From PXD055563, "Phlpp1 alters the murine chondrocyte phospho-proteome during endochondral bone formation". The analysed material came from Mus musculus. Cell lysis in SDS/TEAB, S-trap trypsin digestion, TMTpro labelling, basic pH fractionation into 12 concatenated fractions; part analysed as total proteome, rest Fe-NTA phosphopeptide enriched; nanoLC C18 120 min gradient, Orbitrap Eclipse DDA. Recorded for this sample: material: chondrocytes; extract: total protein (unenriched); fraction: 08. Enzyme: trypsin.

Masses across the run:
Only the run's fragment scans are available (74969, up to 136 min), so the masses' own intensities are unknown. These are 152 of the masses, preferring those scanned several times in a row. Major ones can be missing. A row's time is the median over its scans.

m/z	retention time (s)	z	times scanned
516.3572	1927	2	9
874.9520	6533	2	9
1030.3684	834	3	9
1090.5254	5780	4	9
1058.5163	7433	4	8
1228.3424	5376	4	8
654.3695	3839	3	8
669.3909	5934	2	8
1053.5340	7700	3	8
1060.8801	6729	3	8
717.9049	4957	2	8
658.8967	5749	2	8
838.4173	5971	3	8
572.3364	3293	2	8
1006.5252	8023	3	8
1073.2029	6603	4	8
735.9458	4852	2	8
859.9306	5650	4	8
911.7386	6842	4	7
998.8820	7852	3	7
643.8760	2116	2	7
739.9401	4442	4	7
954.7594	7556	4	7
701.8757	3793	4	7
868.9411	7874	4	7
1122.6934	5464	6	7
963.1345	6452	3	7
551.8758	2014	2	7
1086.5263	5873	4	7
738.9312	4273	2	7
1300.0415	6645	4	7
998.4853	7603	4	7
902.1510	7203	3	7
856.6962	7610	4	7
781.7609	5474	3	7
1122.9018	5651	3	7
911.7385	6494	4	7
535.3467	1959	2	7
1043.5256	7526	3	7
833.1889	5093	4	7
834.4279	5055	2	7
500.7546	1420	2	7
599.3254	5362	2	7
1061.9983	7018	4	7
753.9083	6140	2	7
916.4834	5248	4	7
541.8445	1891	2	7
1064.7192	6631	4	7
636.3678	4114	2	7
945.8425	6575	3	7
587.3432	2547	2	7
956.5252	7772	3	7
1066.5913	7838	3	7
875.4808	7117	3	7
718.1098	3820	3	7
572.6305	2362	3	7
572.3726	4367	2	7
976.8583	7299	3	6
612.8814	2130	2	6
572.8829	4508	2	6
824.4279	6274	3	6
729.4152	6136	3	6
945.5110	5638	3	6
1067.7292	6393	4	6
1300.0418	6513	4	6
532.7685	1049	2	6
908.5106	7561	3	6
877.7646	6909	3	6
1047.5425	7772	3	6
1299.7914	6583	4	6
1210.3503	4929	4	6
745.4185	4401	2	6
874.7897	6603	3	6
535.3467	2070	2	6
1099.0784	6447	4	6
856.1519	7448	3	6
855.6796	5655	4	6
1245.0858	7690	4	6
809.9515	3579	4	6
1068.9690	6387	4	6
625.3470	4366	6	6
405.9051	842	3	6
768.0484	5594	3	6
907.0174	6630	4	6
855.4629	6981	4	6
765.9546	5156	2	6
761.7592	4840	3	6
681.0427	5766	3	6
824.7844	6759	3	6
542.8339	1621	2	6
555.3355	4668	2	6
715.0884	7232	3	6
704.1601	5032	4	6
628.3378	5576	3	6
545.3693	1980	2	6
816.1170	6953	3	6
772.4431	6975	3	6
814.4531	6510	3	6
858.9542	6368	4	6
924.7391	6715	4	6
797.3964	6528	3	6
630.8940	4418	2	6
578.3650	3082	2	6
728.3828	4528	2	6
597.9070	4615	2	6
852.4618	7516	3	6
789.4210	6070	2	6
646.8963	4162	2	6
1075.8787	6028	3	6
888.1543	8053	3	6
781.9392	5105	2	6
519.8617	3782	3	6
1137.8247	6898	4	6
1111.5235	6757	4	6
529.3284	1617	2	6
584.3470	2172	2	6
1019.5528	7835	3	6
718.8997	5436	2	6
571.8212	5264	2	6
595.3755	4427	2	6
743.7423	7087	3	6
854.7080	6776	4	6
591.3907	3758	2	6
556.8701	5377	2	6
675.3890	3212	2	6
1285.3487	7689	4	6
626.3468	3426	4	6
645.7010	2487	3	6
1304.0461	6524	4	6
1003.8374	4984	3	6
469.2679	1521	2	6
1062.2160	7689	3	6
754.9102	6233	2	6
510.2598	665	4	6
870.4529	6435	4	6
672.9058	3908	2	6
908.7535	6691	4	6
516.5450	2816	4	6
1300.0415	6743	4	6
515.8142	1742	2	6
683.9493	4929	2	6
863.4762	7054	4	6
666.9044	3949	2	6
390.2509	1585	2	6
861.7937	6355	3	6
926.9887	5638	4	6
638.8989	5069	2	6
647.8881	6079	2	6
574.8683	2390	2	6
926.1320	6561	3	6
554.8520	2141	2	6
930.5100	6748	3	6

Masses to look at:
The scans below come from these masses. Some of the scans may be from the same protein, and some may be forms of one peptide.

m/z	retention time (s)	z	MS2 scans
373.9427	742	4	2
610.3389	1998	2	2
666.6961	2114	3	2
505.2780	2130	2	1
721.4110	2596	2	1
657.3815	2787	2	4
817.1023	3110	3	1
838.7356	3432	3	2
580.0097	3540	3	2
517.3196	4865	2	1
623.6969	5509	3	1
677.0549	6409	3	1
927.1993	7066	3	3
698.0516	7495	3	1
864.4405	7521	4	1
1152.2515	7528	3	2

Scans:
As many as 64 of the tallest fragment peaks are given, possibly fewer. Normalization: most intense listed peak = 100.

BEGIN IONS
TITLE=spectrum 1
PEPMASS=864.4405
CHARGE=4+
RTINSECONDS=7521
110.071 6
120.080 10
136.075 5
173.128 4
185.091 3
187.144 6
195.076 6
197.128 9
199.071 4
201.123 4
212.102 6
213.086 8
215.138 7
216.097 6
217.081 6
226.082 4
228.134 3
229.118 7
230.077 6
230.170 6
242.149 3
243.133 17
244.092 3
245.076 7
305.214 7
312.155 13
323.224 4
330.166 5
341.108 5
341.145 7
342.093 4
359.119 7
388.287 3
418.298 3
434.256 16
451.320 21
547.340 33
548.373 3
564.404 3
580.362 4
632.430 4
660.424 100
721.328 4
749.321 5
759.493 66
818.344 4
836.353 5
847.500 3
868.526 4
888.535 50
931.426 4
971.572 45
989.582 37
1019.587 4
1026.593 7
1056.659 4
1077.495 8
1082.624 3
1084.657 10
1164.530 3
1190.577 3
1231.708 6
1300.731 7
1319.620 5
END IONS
Identified fragments: 434.256 [b1 +[+304.2071]-E] | 547.340 [b2 +L] | 660.424 [b3 +L] | 759.493 [b4 +V] | 888.535 [b5 +E] | 989.582 [b6 +T] | 1231.708 [b8 +LE] | 243.133 [y2-H2O] | 971.572 [b6-H2O] | 1084.657 [b7-H2O] | 1300.731 [b9-H2O] | 632.430 [a3] | 173.128 [SL-CO internal] | 187.144 [TL-CO internal] | 197.128 [TL-H2O internal] | 199.071 [ES-H2O internal] | 201.123 [SL internal] | 212.102 [PN internal] | 215.138 [TL internal] | 216.097 [NT internal] | 217.081 [ES internal] | 226.082 [NE-H2O internal] | 228.134 [LN internal] | 229.118 [VE internal] | 230.077 [ND internal] | 242.149 [IQ internal] | 244.092 [NE internal] | 245.076 [DE internal] | 312.155 [VET-H2O internal] | 330.166 [VET internal] | 341.108 [END-H2O internal] | 341.145 [PNE internal] | 359.119 [END internal] | 110.071 [H immonium] | 305.214 [cleaved tag]
What it could be:
#1 [+304.2071]-ELLVETLESLNTPNEAEAHSIQLENDEI (confidence 90%)

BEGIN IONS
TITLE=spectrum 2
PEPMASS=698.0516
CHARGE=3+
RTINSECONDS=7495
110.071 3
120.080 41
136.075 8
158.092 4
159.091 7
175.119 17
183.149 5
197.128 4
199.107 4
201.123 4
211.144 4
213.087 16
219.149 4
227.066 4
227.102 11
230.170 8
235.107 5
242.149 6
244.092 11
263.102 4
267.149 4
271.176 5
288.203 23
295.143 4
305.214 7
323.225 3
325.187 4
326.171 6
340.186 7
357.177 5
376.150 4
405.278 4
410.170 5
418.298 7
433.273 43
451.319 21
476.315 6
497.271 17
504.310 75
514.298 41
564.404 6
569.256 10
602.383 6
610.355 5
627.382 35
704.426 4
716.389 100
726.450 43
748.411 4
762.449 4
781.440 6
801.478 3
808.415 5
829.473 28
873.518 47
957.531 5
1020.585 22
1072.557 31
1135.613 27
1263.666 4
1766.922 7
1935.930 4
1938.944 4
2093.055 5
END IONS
Identified fragments: 175.119 [y1 +R] | 288.203 [y2 +L] | 514.298 [y4 +PE] | 627.382 [y5 +L] | 726.450 [y6 +V] | 873.518 [y7 +F] | 1020.585 [y8 +F] | 1135.613 [y9 +D] | 1263.666 [y10 +Q] | 433.273 [b1 +[+304.2071]-Q] | 504.310 [b2 +A] | 716.389 [b4 +PD] | 829.473 [b5 +L] | 957.531 [b6 +Q] | 1072.557 [b7 +D] | 158.092 [y1-NH3] | 271.176 [y2-NH3] | 497.271 [y4-NH3] | 610.355 [y5-NH3] | 405.278 [a1] | 476.315 [a2] | 801.478 [a5] | 183.149 [LP-CO internal] | 199.107 [PE-CO internal] | 211.144 [LP internal] | 213.087 [PD internal] | 227.102 [PE internal] | 235.107 [DF-CO internal] | 242.149 [LQ internal] | 244.092 [QD internal] | 263.102 [DF internal] | 267.149 [FF-CO internal] | 295.143 [FF internal] | 326.171 [PDL internal] | 340.186 [LPE internal] | 357.177 [DLQ internal] | 410.170 [DFF internal] | 569.256 [PDLQD internal] | 120.080 [F immonium] | 305.214 [cleaved tag]
What it could be:
#1 [+304.2071]-QAPDLQDFFVLPELR (confidence 99%)

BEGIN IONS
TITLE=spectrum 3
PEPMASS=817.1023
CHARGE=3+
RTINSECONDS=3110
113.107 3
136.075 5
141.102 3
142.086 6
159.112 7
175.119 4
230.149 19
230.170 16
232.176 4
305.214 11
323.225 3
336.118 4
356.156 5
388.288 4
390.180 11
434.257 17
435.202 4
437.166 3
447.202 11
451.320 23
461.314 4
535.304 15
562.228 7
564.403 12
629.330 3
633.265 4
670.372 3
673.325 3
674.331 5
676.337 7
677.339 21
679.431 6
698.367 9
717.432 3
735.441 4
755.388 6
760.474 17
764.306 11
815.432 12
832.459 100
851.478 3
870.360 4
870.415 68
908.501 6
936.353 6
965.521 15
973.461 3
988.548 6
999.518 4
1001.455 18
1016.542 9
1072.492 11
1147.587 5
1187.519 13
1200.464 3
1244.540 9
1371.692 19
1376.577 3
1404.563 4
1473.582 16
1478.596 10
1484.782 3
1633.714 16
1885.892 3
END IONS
Identified fragments: 451.320 [y1 +K[+304.2071]] | 564.403 [y2 +L] | 679.431 [y3 +D] | 851.478 [y5 +GD] | 908.501 [y6 +G] | 965.521 [y7 +G] | 461.314 [b1 +[+304.2071]-R] | 717.432 [b3 +QQ] | 832.459 [b4 +D] | 1016.542 [b6 +PS] | 629.330 [b9++ +PGS] | 1371.692 [b10 +N] | 1484.782 [b11 +L] | 1885.892 [b16] | 815.432 [b4-NH3] | 999.518 [b6-NH3] | 677.339 [b10-H2O++] | 988.548 [a6] | 356.156 [PGSN internal] | 305.214 [cleaved tag]
What it could be:
#1 [+304.2071]-RQQDPSPGSNLGGGDDLK[+304.2071] (confidence 99%)

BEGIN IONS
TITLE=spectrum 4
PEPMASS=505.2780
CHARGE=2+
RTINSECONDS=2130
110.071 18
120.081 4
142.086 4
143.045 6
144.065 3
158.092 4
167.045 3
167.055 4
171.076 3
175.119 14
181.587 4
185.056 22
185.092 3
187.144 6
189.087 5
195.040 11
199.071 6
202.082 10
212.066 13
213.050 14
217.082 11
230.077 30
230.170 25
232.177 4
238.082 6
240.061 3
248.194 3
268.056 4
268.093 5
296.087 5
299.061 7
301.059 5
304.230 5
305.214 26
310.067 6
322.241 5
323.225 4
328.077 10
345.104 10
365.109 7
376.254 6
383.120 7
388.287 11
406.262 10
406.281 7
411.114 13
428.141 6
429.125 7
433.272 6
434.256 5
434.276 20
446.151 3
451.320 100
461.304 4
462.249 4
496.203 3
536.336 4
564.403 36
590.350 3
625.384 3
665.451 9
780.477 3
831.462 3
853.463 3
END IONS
Identified fragments: 451.320 [y1 +K[+304.2071]] | 564.403 [y2 +L] | 665.451 [y3 +T] | 780.477 [y4 +D] | 230.077 [b3 +GGD] | 345.104 [b4 +D] | 446.151 [b5 +T] | 212.066 [b3-H2O] | 428.141 [b5-H2O] | 202.082 [a3] | 305.214 [cleaved tag]
What it could be:
#1 GGDDTLK[+304.2071] (confidence 90%)

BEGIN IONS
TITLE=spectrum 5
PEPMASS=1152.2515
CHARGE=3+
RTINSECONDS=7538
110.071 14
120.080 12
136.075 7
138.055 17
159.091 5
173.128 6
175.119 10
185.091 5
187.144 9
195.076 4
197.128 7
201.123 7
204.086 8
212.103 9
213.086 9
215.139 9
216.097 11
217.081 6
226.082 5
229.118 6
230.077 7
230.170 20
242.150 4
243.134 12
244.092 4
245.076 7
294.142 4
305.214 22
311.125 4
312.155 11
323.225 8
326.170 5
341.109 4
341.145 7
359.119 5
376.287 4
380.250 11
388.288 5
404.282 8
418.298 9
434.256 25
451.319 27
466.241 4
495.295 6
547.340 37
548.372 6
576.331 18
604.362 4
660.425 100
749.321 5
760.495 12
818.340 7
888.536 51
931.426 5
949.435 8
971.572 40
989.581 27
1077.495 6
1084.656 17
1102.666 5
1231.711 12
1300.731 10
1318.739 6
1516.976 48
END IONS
Same neutral mass as scan 1, in a different charge state and at about the same time. Shared peaks include that scan's b1, b2, b3, b5, b6 and b8.
Identified fragments: 434.256 [b1 +[+304.2071]-E] | 547.340 [b2 +L] | 660.425 [b3 +L] | 888.536 [b5 +VE] | 989.581 [b6 +T] | 1102.666 [b7 +L] | 1231.711 [b8 +E] | 1318.739 [b9 +S] | 243.134 [y2-H2O] | 971.572 [b6-H2O] | 1084.656 [b7-H2O] | 1300.731 [b9-H2O] | 173.128 [SL-CO internal] | 187.144 [TL-CO internal] | 197.128 [TL-H2O internal] | 201.123 [SL internal] | 212.103 [PN internal] | 215.139 [TL internal] | 216.097 [NT internal] | 217.081 [ES internal] | 226.082 [NE-H2O internal] | 229.118 [VE internal] | 230.077 [ND internal] | 242.150 [IQ internal] | 244.092 [NE internal] | 245.076 [DE internal] | 341.109 [END-H2O internal] | 341.145 [PNE internal] | 359.119 [END internal] | 466.241 [HSIQ internal] | 110.071 [H immonium] | 305.214 [cleaved tag]
What it could be:
#1 [+304.2071]-ELLVETLESLNTPNEAEAHSIQLENDEI (confidence 90%)

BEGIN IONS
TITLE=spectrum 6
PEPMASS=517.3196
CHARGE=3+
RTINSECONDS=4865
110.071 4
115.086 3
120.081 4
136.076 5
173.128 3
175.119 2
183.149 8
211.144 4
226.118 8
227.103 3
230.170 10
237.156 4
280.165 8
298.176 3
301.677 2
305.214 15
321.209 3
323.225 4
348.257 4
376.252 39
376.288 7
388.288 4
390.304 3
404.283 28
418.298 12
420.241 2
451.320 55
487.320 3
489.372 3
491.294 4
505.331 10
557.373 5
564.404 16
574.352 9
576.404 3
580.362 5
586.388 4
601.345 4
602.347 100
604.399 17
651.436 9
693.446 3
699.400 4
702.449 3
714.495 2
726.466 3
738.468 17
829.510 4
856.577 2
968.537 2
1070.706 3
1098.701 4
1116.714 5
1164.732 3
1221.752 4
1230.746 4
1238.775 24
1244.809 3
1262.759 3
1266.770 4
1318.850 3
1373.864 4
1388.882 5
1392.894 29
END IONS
Identified fragments: 451.320 [y1 +K[+304.2071]] | 564.404 [y2 +L] | 651.436 [y3 +S] | 738.468 [y4 +S] | 376.252 [b1 +[+304.2071]-A] | 602.347 [b3 +PE] | 699.400 [b4 +P] | 968.537 [b7-H2O] | 348.257 [a1] | 574.352 [a3] | 183.149 [PL-CO internal] | 211.144 [PL internal] | 227.103 [PE internal] | 280.165 [PLS-H2O internal] | 298.176 [PLS internal] | 305.214 [cleaved tag]
What it could be:
#1 [+304.2071]-APEPLSSLK[+304.2071] (confidence 99%)

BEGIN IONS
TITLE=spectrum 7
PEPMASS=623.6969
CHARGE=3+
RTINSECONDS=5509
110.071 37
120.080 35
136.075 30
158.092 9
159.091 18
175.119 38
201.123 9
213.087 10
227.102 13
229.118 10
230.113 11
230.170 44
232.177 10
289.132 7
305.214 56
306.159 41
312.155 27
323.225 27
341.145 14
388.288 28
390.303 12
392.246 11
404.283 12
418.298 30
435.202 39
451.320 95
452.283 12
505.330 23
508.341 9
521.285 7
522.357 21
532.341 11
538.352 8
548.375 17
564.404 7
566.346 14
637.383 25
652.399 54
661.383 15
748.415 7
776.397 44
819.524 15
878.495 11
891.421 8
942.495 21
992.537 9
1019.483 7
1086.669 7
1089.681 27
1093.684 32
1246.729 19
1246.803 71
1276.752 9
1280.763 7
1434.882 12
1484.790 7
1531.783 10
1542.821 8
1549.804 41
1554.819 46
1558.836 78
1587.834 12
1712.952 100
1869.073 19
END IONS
Identified fragments: 175.119 [y1 +R] | 306.159 [y2 +M] | 435.202 [y3 +E] | 776.397 [y6 +ILD] | 891.421 [y7 +D] | 1019.483 [y8 +Q] | 418.298 [b1 +[+304.2071]-L] | 1093.684 [b4 +K[+304.2071]QD] | 1434.882 [b7 +ILD] | 158.092 [y1-NH3] | 289.132 [y2-NH3] | 390.303 [a1] | 1869.073 [precursor] | 305.214 [cleaved tag]
What it could be:
#1 [+304.2071]-LK[+304.2071]QDILDEMR (confidence 99%)

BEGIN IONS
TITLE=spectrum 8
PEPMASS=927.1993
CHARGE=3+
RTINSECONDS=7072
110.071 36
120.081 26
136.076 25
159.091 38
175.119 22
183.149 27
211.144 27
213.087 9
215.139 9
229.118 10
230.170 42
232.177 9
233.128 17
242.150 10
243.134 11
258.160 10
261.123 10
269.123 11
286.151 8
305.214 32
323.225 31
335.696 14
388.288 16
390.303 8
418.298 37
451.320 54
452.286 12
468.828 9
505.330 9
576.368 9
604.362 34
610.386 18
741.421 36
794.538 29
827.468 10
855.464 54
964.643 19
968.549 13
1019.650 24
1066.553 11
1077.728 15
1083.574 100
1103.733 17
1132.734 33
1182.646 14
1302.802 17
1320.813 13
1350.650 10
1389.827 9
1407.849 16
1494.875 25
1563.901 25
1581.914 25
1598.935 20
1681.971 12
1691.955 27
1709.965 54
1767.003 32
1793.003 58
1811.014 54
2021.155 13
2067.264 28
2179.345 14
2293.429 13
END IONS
Identified fragments: 794.538 [b2 +[+304.2071]-GK[+304.2071]] | 1019.650 [b4 +PQ] | 1132.734 [b5 +I] | 610.386 [b6++ +S] | 1320.813 [b7 +T] | 1407.849 [b8 +S] | 1494.875 [b9 +S] | 1581.914 [b10 +S] | 1709.965 [b11 +Q] | 1811.014 [b12 +T] | 2021.155 [b14 +PL] | 215.139 [y2-H2O] | 1302.802 [b7-H2O] | 1389.827 [b8-H2O] | 1563.901 [b10-H2O] | 1691.955 [b11-H2O] | 1793.003 [b12-H2O] | 1681.971 [a11] | 452.286 [PLLQ internal] | 159.091 [W immonium] | 305.214 [cleaved tag]
What it could be:
#1 [+304.2071]-GK[+304.2071]PQISTSSSQTPLLQWVLT (confidence 99%)

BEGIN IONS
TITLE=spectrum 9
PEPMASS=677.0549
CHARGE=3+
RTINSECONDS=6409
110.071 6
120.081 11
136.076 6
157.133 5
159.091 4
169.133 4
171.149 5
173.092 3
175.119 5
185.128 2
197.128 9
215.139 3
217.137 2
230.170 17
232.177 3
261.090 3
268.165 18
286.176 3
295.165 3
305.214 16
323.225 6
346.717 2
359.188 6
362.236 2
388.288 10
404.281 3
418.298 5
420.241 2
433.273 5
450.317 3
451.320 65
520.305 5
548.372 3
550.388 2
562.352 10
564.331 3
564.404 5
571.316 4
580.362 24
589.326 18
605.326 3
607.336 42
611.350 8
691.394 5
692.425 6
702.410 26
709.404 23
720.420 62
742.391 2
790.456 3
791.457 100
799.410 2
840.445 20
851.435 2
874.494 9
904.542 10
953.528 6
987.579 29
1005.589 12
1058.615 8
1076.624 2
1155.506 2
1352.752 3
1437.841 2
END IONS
Identified fragments: 451.320 [y1 +K[+304.2071]] | 580.362 [y2 +E] | 709.404 [y3 +E] | 840.445 [y4 +M] | 953.528 [y5 +L] | 362.236 [b1 +[+304.2071]-G] | 433.273 [b2 +A] | 520.305 [b3 +S] | 607.336 [b4 +S] | 720.420 [b5 +I] | 791.457 [b6 +A] | 904.542 [b7 +I] | 1005.589 [b8 +T] | 1076.624 [b9 +A] | 562.352 [y2-H2O] | 691.394 [y3-H2O] | 589.326 [b4-H2O] | 702.410 [b5-H2O] | 987.579 [b8-H2O] | 1058.615 [b9-H2O] | 692.425 [a5] | 157.133 [IA-CO internal] | 173.092 [TA internal] | 185.128 [IA internal] | 197.128 [IT-H2O internal] | 215.139 [IT internal] | 261.090 [ME internal] | 268.165 [AIT-H2O internal] | 286.176 [AIT internal] | 305.214 [cleaved tag]
What it could be:
#1 [+304.2071]-GASSIAITALMEEK[+304.2071] (confidence 99%)

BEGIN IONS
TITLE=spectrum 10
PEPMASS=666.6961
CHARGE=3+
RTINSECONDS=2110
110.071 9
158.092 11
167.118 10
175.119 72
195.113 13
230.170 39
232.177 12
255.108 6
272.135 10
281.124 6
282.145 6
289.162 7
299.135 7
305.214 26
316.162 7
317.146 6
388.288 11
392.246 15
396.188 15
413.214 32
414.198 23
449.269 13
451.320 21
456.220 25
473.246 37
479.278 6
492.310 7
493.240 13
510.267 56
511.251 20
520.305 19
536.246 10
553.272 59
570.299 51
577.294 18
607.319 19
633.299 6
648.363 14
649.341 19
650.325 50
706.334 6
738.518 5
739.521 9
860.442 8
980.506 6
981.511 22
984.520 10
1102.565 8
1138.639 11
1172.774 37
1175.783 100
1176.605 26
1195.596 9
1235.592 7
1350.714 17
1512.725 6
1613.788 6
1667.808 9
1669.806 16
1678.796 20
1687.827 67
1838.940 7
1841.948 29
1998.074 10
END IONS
Identified fragments: 175.119 [y1 +R] | 195.113 [y3++ +VD] | 577.294 [y5 +ST] | 706.334 [y6 +E] | 1138.639 [y7 +K[+304.2071]] | 1350.714 [y9 +PD] | 392.246 [b1 +[+304.2071]-S] | 449.269 [b2 +G] | 520.305 [b3 +A] | 648.363 [b4 +Q] | 860.442 [b6 +PD] | 158.092 [y1-NH3] | 272.135 [y2-H2O] | 492.310 [a3] | 1998.074 [precursor] | 305.214 [cleaved tag]
What it could be:
#1 [+304.2071]-SGAQPDK[+304.2071]ESTVDR (confidence 99%)

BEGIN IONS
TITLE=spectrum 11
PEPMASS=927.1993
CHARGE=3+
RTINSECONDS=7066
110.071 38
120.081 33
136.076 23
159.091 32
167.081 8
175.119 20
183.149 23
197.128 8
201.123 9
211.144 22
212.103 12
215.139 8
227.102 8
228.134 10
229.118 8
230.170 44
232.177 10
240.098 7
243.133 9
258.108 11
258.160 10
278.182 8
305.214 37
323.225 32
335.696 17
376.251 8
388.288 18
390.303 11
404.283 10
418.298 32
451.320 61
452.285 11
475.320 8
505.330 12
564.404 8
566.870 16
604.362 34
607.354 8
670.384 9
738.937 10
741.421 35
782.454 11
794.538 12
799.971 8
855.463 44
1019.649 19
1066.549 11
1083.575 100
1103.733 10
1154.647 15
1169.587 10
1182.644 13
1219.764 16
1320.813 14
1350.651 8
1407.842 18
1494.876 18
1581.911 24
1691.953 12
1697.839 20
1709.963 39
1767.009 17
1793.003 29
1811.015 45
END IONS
The same precursor as scan 8 and at about the same time. Shared peaks include that scan's b2, b4, b7, b8, b9, b10, b11 and b12.
Identified fragments: 794.538 [b2 +[+304.2071]-GK[+304.2071]] | 1019.649 [b4 +PQ] | 566.870 [b5++ +I] | 1219.764 [b6 +S] | 1320.813 [b7 +T] | 1407.842 [b8 +S] | 1494.876 [b9 +S] | 1581.911 [b10 +S] | 1709.963 [b11 +Q] | 1811.015 [b12 +T] | 215.139 [y2-H2O] | 738.937 [b9-H2O++] | 782.454 [b10-H2O++] | 1691.953 [b11-H2O] | 1793.003 [b12-H2O] | 452.285 [PLLQ internal] | 159.091 [W immonium] | 305.214 [cleaved tag]
What it could be:
#1 [+304.2071]-GK[+304.2071]PQISTSSSQTPLLQWVLT (confidence 99%)

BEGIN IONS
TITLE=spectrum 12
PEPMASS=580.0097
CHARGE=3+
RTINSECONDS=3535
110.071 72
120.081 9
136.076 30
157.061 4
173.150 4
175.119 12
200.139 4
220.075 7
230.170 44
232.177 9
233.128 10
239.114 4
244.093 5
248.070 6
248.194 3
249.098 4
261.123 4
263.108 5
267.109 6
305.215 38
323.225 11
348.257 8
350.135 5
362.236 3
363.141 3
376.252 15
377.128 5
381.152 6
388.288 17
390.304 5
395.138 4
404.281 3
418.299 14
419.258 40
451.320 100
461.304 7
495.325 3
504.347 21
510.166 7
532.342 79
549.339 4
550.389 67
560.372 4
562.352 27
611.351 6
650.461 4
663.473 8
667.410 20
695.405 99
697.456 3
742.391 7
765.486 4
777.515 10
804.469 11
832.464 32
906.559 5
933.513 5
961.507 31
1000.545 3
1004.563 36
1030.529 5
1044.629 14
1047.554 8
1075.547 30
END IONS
Identified fragments: 451.320 [y1 +K[+304.2071]] | 550.389 [y2 +V] | 663.473 [y3 +I] | 777.515 [y4 +N] | 906.559 [y5 +E] | 419.258 [b1 +[+304.2071]-N] | 532.342 [b2 +L] | 695.405 [b3 +Y] | 832.464 [b4 +H] | 961.507 [b5 +E] | 1075.547 [b6 +N] | 504.347 [a2] | 667.410 [a3] | 804.469 [a4] | 933.513 [a5] | 1047.554 [a6] | 239.114 [HE-CO internal] | 244.093 [EN internal] | 249.098 [HE-H2O internal] | 267.109 [HE internal] | 363.141 [HEN-H2O internal] | 381.152 [HEN internal] | 110.071 [H immonium] | 136.076 [Y immonium] | 305.215 [cleaved tag]
What it could be:
#1 [+304.2071]-NLYHENIVK[+304.2071] (confidence 99%)

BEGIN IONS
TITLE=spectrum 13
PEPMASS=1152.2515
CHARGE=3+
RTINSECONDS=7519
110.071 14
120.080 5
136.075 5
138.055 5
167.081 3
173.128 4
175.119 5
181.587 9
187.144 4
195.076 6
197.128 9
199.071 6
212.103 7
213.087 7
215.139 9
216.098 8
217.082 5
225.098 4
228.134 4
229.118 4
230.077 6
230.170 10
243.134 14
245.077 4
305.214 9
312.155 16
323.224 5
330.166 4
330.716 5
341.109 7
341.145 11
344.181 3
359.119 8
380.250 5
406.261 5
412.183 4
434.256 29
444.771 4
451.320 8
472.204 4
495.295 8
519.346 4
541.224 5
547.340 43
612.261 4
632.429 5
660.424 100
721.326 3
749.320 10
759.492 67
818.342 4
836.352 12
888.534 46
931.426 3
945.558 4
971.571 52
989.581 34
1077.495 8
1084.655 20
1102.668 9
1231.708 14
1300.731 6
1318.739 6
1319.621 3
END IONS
The same precursor as scan 5 and at about the same time. The peaks in common include scan 5's b1, b2, b3, b5, b6, b7, b8 and b9.
Identified fragments: 434.256 [b1 +[+304.2071]-E] | 547.340 [b2 +L] | 660.424 [b3 +L] | 759.492 [b4 +V] | 888.534 [b5 +E] | 989.581 [b6 +T] | 1102.668 [b7 +L] | 1231.708 [b8 +E] | 1318.739 [b9 +S] | 243.134 [y2-H2O] | 472.204 [y4-H2O] | 971.571 [b6-H2O] | 1084.655 [b7-H2O] | 1300.731 [b9-H2O] | 406.261 [a1] | 519.346 [a2] | 632.429 [a3] | 187.144 [TL-CO internal] | 197.128 [TL-H2O internal] | 199.071 [ES-H2O internal] | 212.103 [PN internal] | 215.139 [TL internal] | 216.098 [NT internal] | 217.082 [ES internal] | 225.098 [HS internal] | 228.134 [LN internal] | 229.118 [VE internal] | 230.077 [ND internal] | 245.077 [DE internal] | 312.155 [VET-H2O internal] | 330.166 [VET internal] | 341.109 [END-H2O internal] | 341.145 [PNE internal] | 344.181 [ETL internal] | 359.119 [END internal] | 412.183 [PNEA internal] | 541.224 [PNEAE internal] | 612.261 [PNEAEA internal] | 110.071 [H immonium] | 305.214 [cleaved tag]
What it could be:
#1 [+304.2071]-ELLVETLESLNTPNEAEAHSIQLENDEI (confidence 90%)

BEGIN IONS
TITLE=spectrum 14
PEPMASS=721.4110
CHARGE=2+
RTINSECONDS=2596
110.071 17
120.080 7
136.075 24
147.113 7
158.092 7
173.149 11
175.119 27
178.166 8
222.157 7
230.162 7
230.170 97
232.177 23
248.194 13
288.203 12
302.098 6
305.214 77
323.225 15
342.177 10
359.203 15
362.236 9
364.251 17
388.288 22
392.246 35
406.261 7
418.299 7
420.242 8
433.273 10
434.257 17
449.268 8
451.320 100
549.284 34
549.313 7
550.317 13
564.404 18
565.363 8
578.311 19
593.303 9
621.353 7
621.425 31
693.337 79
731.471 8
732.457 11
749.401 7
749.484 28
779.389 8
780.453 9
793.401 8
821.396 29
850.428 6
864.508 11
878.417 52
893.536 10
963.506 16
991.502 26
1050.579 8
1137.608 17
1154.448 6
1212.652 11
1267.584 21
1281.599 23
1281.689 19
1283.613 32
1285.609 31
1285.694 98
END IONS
Identified fragments: 451.320 [y1 +K[+304.2071]] | 564.404 [y2 +I] | 621.425 [y3 +G] | 749.484 [y4 +Q] | 864.508 [y5 +D] | 1050.579 [y7 +GE] | 392.246 [b1 +[+304.2071]-S] | 449.268 [b2 +G] | 578.311 [b3 +E] | 693.337 [b4 +D] | 821.396 [b5 +Q] | 878.417 [b6 +G] | 991.502 [b7 +I] | 731.471 [y4-H2O] | 732.457 [y4-NH3] | 364.251 [a1] | 550.317 [a3] | 793.401 [a5] | 850.428 [a6] | 963.506 [a7] | 302.098 [GED internal] | 305.214 [cleaved tag]
What it could be:
#1 [+304.2071]-SGEDQGIK[+304.2071] (confidence 99%)

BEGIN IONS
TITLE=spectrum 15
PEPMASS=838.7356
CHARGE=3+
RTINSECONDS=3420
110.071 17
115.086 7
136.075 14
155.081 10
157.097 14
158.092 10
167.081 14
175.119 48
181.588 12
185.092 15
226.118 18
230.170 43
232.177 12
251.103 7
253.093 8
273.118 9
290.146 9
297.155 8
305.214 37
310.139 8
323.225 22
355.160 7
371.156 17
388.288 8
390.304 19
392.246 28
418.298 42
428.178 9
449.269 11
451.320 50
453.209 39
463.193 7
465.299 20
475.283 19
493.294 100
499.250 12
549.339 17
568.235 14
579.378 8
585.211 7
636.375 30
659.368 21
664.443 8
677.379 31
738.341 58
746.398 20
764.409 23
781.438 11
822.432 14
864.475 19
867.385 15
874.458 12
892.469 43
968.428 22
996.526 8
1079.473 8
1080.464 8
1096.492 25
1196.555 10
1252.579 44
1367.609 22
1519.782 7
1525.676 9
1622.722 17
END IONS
Identified fragments: 175.119 [y1 +R] | 290.146 [y2 +D] | 453.209 [y3 +Y] | 568.235 [y4 +D] | 738.341 [y6 +GL] | 867.385 [y7 +E] | 968.428 [y8 +T] | 1096.492 [y9 +Q] | 1252.579 [y11 +GV] | 1367.609 [y12 +N[+0.9840]] | 1525.676 [y14 +SA] | 1622.722 [y15 +P] | 392.246 [b1 +[+304.2071]-S] | 493.294 [b2 +T] | 677.379 [b4 +PS] | 764.409 [b5 +S] | 892.469 [b6 +Q] | 158.092 [y1-NH3] | 273.118 [y2-NH3] | 475.283 [b2-H2O] | 659.368 [b4-H2O] | 746.398 [b5-H2O] | 874.458 [b6-H2O] | 465.299 [a2] | 864.475 [a6] | 157.097 [GV internal] | 167.081 [PS-H2O internal] | 185.092 [PS internal] | 226.118 [QP internal] | 371.156 [PSAN[+0.9840] internal] | 428.178 [PSAN[+0.9840]G internal] | 136.075 [Y immonium] | 305.214 [cleaved tag]
What it could be:
#1 [+304.2071]-STPSSQPSAN[+0.9840]GVQTEGLDYDR (confidence 99%)

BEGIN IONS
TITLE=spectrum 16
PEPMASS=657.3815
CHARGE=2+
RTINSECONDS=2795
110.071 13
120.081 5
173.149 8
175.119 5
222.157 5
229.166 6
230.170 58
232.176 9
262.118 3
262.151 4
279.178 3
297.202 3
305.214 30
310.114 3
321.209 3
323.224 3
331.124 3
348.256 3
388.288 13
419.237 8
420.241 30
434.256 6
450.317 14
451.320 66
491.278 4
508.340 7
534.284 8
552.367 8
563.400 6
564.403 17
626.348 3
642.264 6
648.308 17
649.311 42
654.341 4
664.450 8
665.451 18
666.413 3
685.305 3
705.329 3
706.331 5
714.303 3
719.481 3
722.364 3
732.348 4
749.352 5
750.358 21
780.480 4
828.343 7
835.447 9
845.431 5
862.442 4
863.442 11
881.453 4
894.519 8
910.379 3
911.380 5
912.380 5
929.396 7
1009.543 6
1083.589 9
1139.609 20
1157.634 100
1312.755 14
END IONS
Compared with scan 4, this peptide measures about 304.21 Da heavier. Recurring here: that scan's y1, y2, y3 and y4. Moved by the same mass: that scan's b3 to 534.284, b4 to 649.311, b5 to 750.358.
Identified fragments: 451.320 [y1 +K[+304.2071]] | 564.403 [y2 +L] | 665.451 [y3 +T] | 780.480 [y4 +D] | 534.284 [b3 +[+304.2071]-GGD] | 649.311 [b4 +D] | 750.358 [b5 +T] | 863.442 [b6 +L] | 732.348 [b5-H2O] | 845.431 [b6-H2O] | 722.364 [a5] | 835.447 [a6] | 305.214 [cleaved tag]
What it could be:
#1 [+304.2071]-GGDDTLK[+304.2071] (confidence 85%)
#2 other (confidence 15%)

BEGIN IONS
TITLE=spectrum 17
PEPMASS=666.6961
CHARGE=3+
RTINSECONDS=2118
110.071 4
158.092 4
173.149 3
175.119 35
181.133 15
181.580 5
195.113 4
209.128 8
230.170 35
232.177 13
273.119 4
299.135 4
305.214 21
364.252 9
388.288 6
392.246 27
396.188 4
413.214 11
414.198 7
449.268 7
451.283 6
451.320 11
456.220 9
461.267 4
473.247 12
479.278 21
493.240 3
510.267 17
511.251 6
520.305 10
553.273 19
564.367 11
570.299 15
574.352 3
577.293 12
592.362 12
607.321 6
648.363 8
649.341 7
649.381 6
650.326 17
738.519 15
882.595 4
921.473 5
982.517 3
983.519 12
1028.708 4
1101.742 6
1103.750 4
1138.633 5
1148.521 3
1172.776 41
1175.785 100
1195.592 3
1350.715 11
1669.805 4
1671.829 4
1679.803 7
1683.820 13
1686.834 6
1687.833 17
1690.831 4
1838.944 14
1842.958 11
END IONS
Same precursor as scan 10 and at about the same time. Recurring here: scan 10's b2, b3, b4, y1, y3++, y5, y7 and y9.
Identified fragments: 175.119 [y1 +R] | 195.113 [y3++ +VD] | 577.293 [y5 +ST] | 1138.633 [y7 +K[+304.2071]E] | 1350.715 [y9 +PD] | 392.246 [b1 +[+304.2071]-S] | 449.268 [b2 +G] | 520.305 [b3 +A] | 648.363 [b4 +Q] | 158.092 [y1-NH3] | 273.119 [y2-NH3] | 364.252 [a1] | 305.214 [cleaved tag]
What it could be:
#1 [+304.2071]-SGAQPDK[+304.2071]ESTVDR (confidence 99%)

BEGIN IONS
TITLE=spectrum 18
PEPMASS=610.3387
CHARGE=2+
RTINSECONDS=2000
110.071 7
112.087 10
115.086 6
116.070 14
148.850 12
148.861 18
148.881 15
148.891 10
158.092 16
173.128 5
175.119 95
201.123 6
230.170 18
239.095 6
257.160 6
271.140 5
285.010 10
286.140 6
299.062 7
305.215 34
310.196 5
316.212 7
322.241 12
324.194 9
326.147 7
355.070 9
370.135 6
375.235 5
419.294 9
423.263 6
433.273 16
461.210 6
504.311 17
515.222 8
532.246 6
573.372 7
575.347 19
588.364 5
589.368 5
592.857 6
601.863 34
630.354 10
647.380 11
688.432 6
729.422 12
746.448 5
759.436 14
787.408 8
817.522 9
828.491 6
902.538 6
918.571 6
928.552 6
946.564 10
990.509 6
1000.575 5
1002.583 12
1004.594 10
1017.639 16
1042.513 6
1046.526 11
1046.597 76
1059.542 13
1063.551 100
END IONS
Identified fragments: 175.119 [y1 +R] | 461.210 [y4 +GND] | 532.246 [y5 +A] | 787.408 [y8 +AAL] | 433.273 [b1 +[+304.2071]-Q] | 504.311 [b2 +A] | 575.347 [b3 +A] | 688.432 [b4 +L] | 158.092 [y1-NH3] | 515.222 [y5-NH3] | 112.087 [R-NH3 immonium] | 305.215 [cleaved tag]
What it could be:
#1 [+304.2071]-QAALAGNDR (confidence 99%)

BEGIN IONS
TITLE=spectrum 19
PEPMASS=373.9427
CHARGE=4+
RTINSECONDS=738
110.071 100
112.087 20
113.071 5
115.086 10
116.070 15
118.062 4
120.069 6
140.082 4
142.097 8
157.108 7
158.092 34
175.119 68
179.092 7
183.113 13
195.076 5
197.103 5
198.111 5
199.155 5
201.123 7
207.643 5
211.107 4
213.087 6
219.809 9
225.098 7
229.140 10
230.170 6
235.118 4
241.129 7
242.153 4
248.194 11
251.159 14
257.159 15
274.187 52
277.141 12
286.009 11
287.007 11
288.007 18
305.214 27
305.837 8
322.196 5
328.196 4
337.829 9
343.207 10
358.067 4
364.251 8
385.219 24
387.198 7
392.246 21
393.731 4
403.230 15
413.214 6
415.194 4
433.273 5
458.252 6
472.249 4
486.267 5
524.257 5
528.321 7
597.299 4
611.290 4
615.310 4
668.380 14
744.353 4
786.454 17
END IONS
Identified fragments: 175.119 [y1 +R] | 274.187 [y2 +V] | 403.230 [y3 +E] | 392.246 [b1 +[+304.2071]-S] | 343.207 [b3++ +HR] | 229.140 [b3+++] | 472.249 [b5++ +EE] | 157.108 [y1-H2O] | 158.092 [y1-NH3] | 257.159 [y2-NH3] | 385.219 [y3-H2O] | 486.267 [y4-CH4SO] | 615.310 [y5-CH4SO] | 744.353 [y6-CH4SO] | 668.380 [b3-NH3] | 364.251 [a1] | 415.194 [REE internal] | 110.071 [H immonium] | 112.087 [R-NH3 immonium] | 305.214 [cleaved tag]
What it could be:
#1 [+304.2071]-SHREEM[+15.9949]EVR (confidence 98%)

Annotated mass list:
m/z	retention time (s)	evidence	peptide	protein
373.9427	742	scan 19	[+304.2071]-SHREEM[+15.9949]EVR	a variant or close relative of Cbfb
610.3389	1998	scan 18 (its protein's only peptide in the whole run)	[+304.2071]-QAALAGNDR	Golm1 (rests on one peptide)
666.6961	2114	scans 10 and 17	[+304.2071]-SGAQPDK[+304.2071]ESTVDR	Rbbp6
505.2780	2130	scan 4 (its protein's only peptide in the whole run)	GGDDTLK[+304.2071]	Wdr70 (rests on one peptide)
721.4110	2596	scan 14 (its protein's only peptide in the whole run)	[+304.2071]-SGEDQGIK[+304.2071]	Dido1 (rests on one peptide)
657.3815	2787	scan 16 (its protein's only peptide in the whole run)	[+304.2071]-GGDDTLK[+304.2071]	Wdr70 (rests on one peptide)
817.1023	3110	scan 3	[+304.2071]-RQQDPSPGSNLGGGDDLK[+304.2071]	Cbfb
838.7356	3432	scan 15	[+304.2071]-STPSSQPSAN[+0.9840]GVQTEGLDYDR	Enah
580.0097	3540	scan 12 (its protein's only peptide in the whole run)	[+304.2071]-NLYHENIVK[+304.2071]	Jak1 (rests on one peptide)
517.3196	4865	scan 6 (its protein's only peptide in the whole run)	[+304.2071]-APEPLSSLK[+304.2071]	Cnot3 (rests on one peptide)
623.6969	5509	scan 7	[+304.2071]-LK[+304.2071]QDILDEMR	Enah
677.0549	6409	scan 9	[+304.2071]-GASSIAITALMEEK[+304.2071]	Rbbp6
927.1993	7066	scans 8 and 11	[+304.2071]-GK[+304.2071]PQISTSSSQTPLLQWVLT	Hmox1
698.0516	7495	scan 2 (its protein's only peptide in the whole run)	[+304.2071]-QAPDLQDFFVLPELR	Snx21 (rests on one peptide)
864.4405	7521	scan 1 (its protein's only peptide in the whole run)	[+304.2071]-ELLVETLESLNTPNEAEAHSIQLENDEI	Cgref1 (rests on one peptide)
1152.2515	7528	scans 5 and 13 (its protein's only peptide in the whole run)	[+304.2071]-ELLVETLESLNTPNEAEAHSIQLENDEI	Cgref1 (rests on one peptide)

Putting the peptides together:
- Scans 3 and 19: 2 peptides of Core-binding factor subunit beta (Cbfb, Q08024) or of its close relatives.
- Scans 7 and 15: 2 peptides of Protein enabled homolog (Enah, Q03173). These scans cover residues 748-778 of its 802 residues.
- Scans 9, 10 and 17: 2 peptides of E3 ubiquitin-protein ligase RBBP6 (Rbbp6, P97868). These scans cover residues 450-463 and 1422-1434 of its 1790 residues.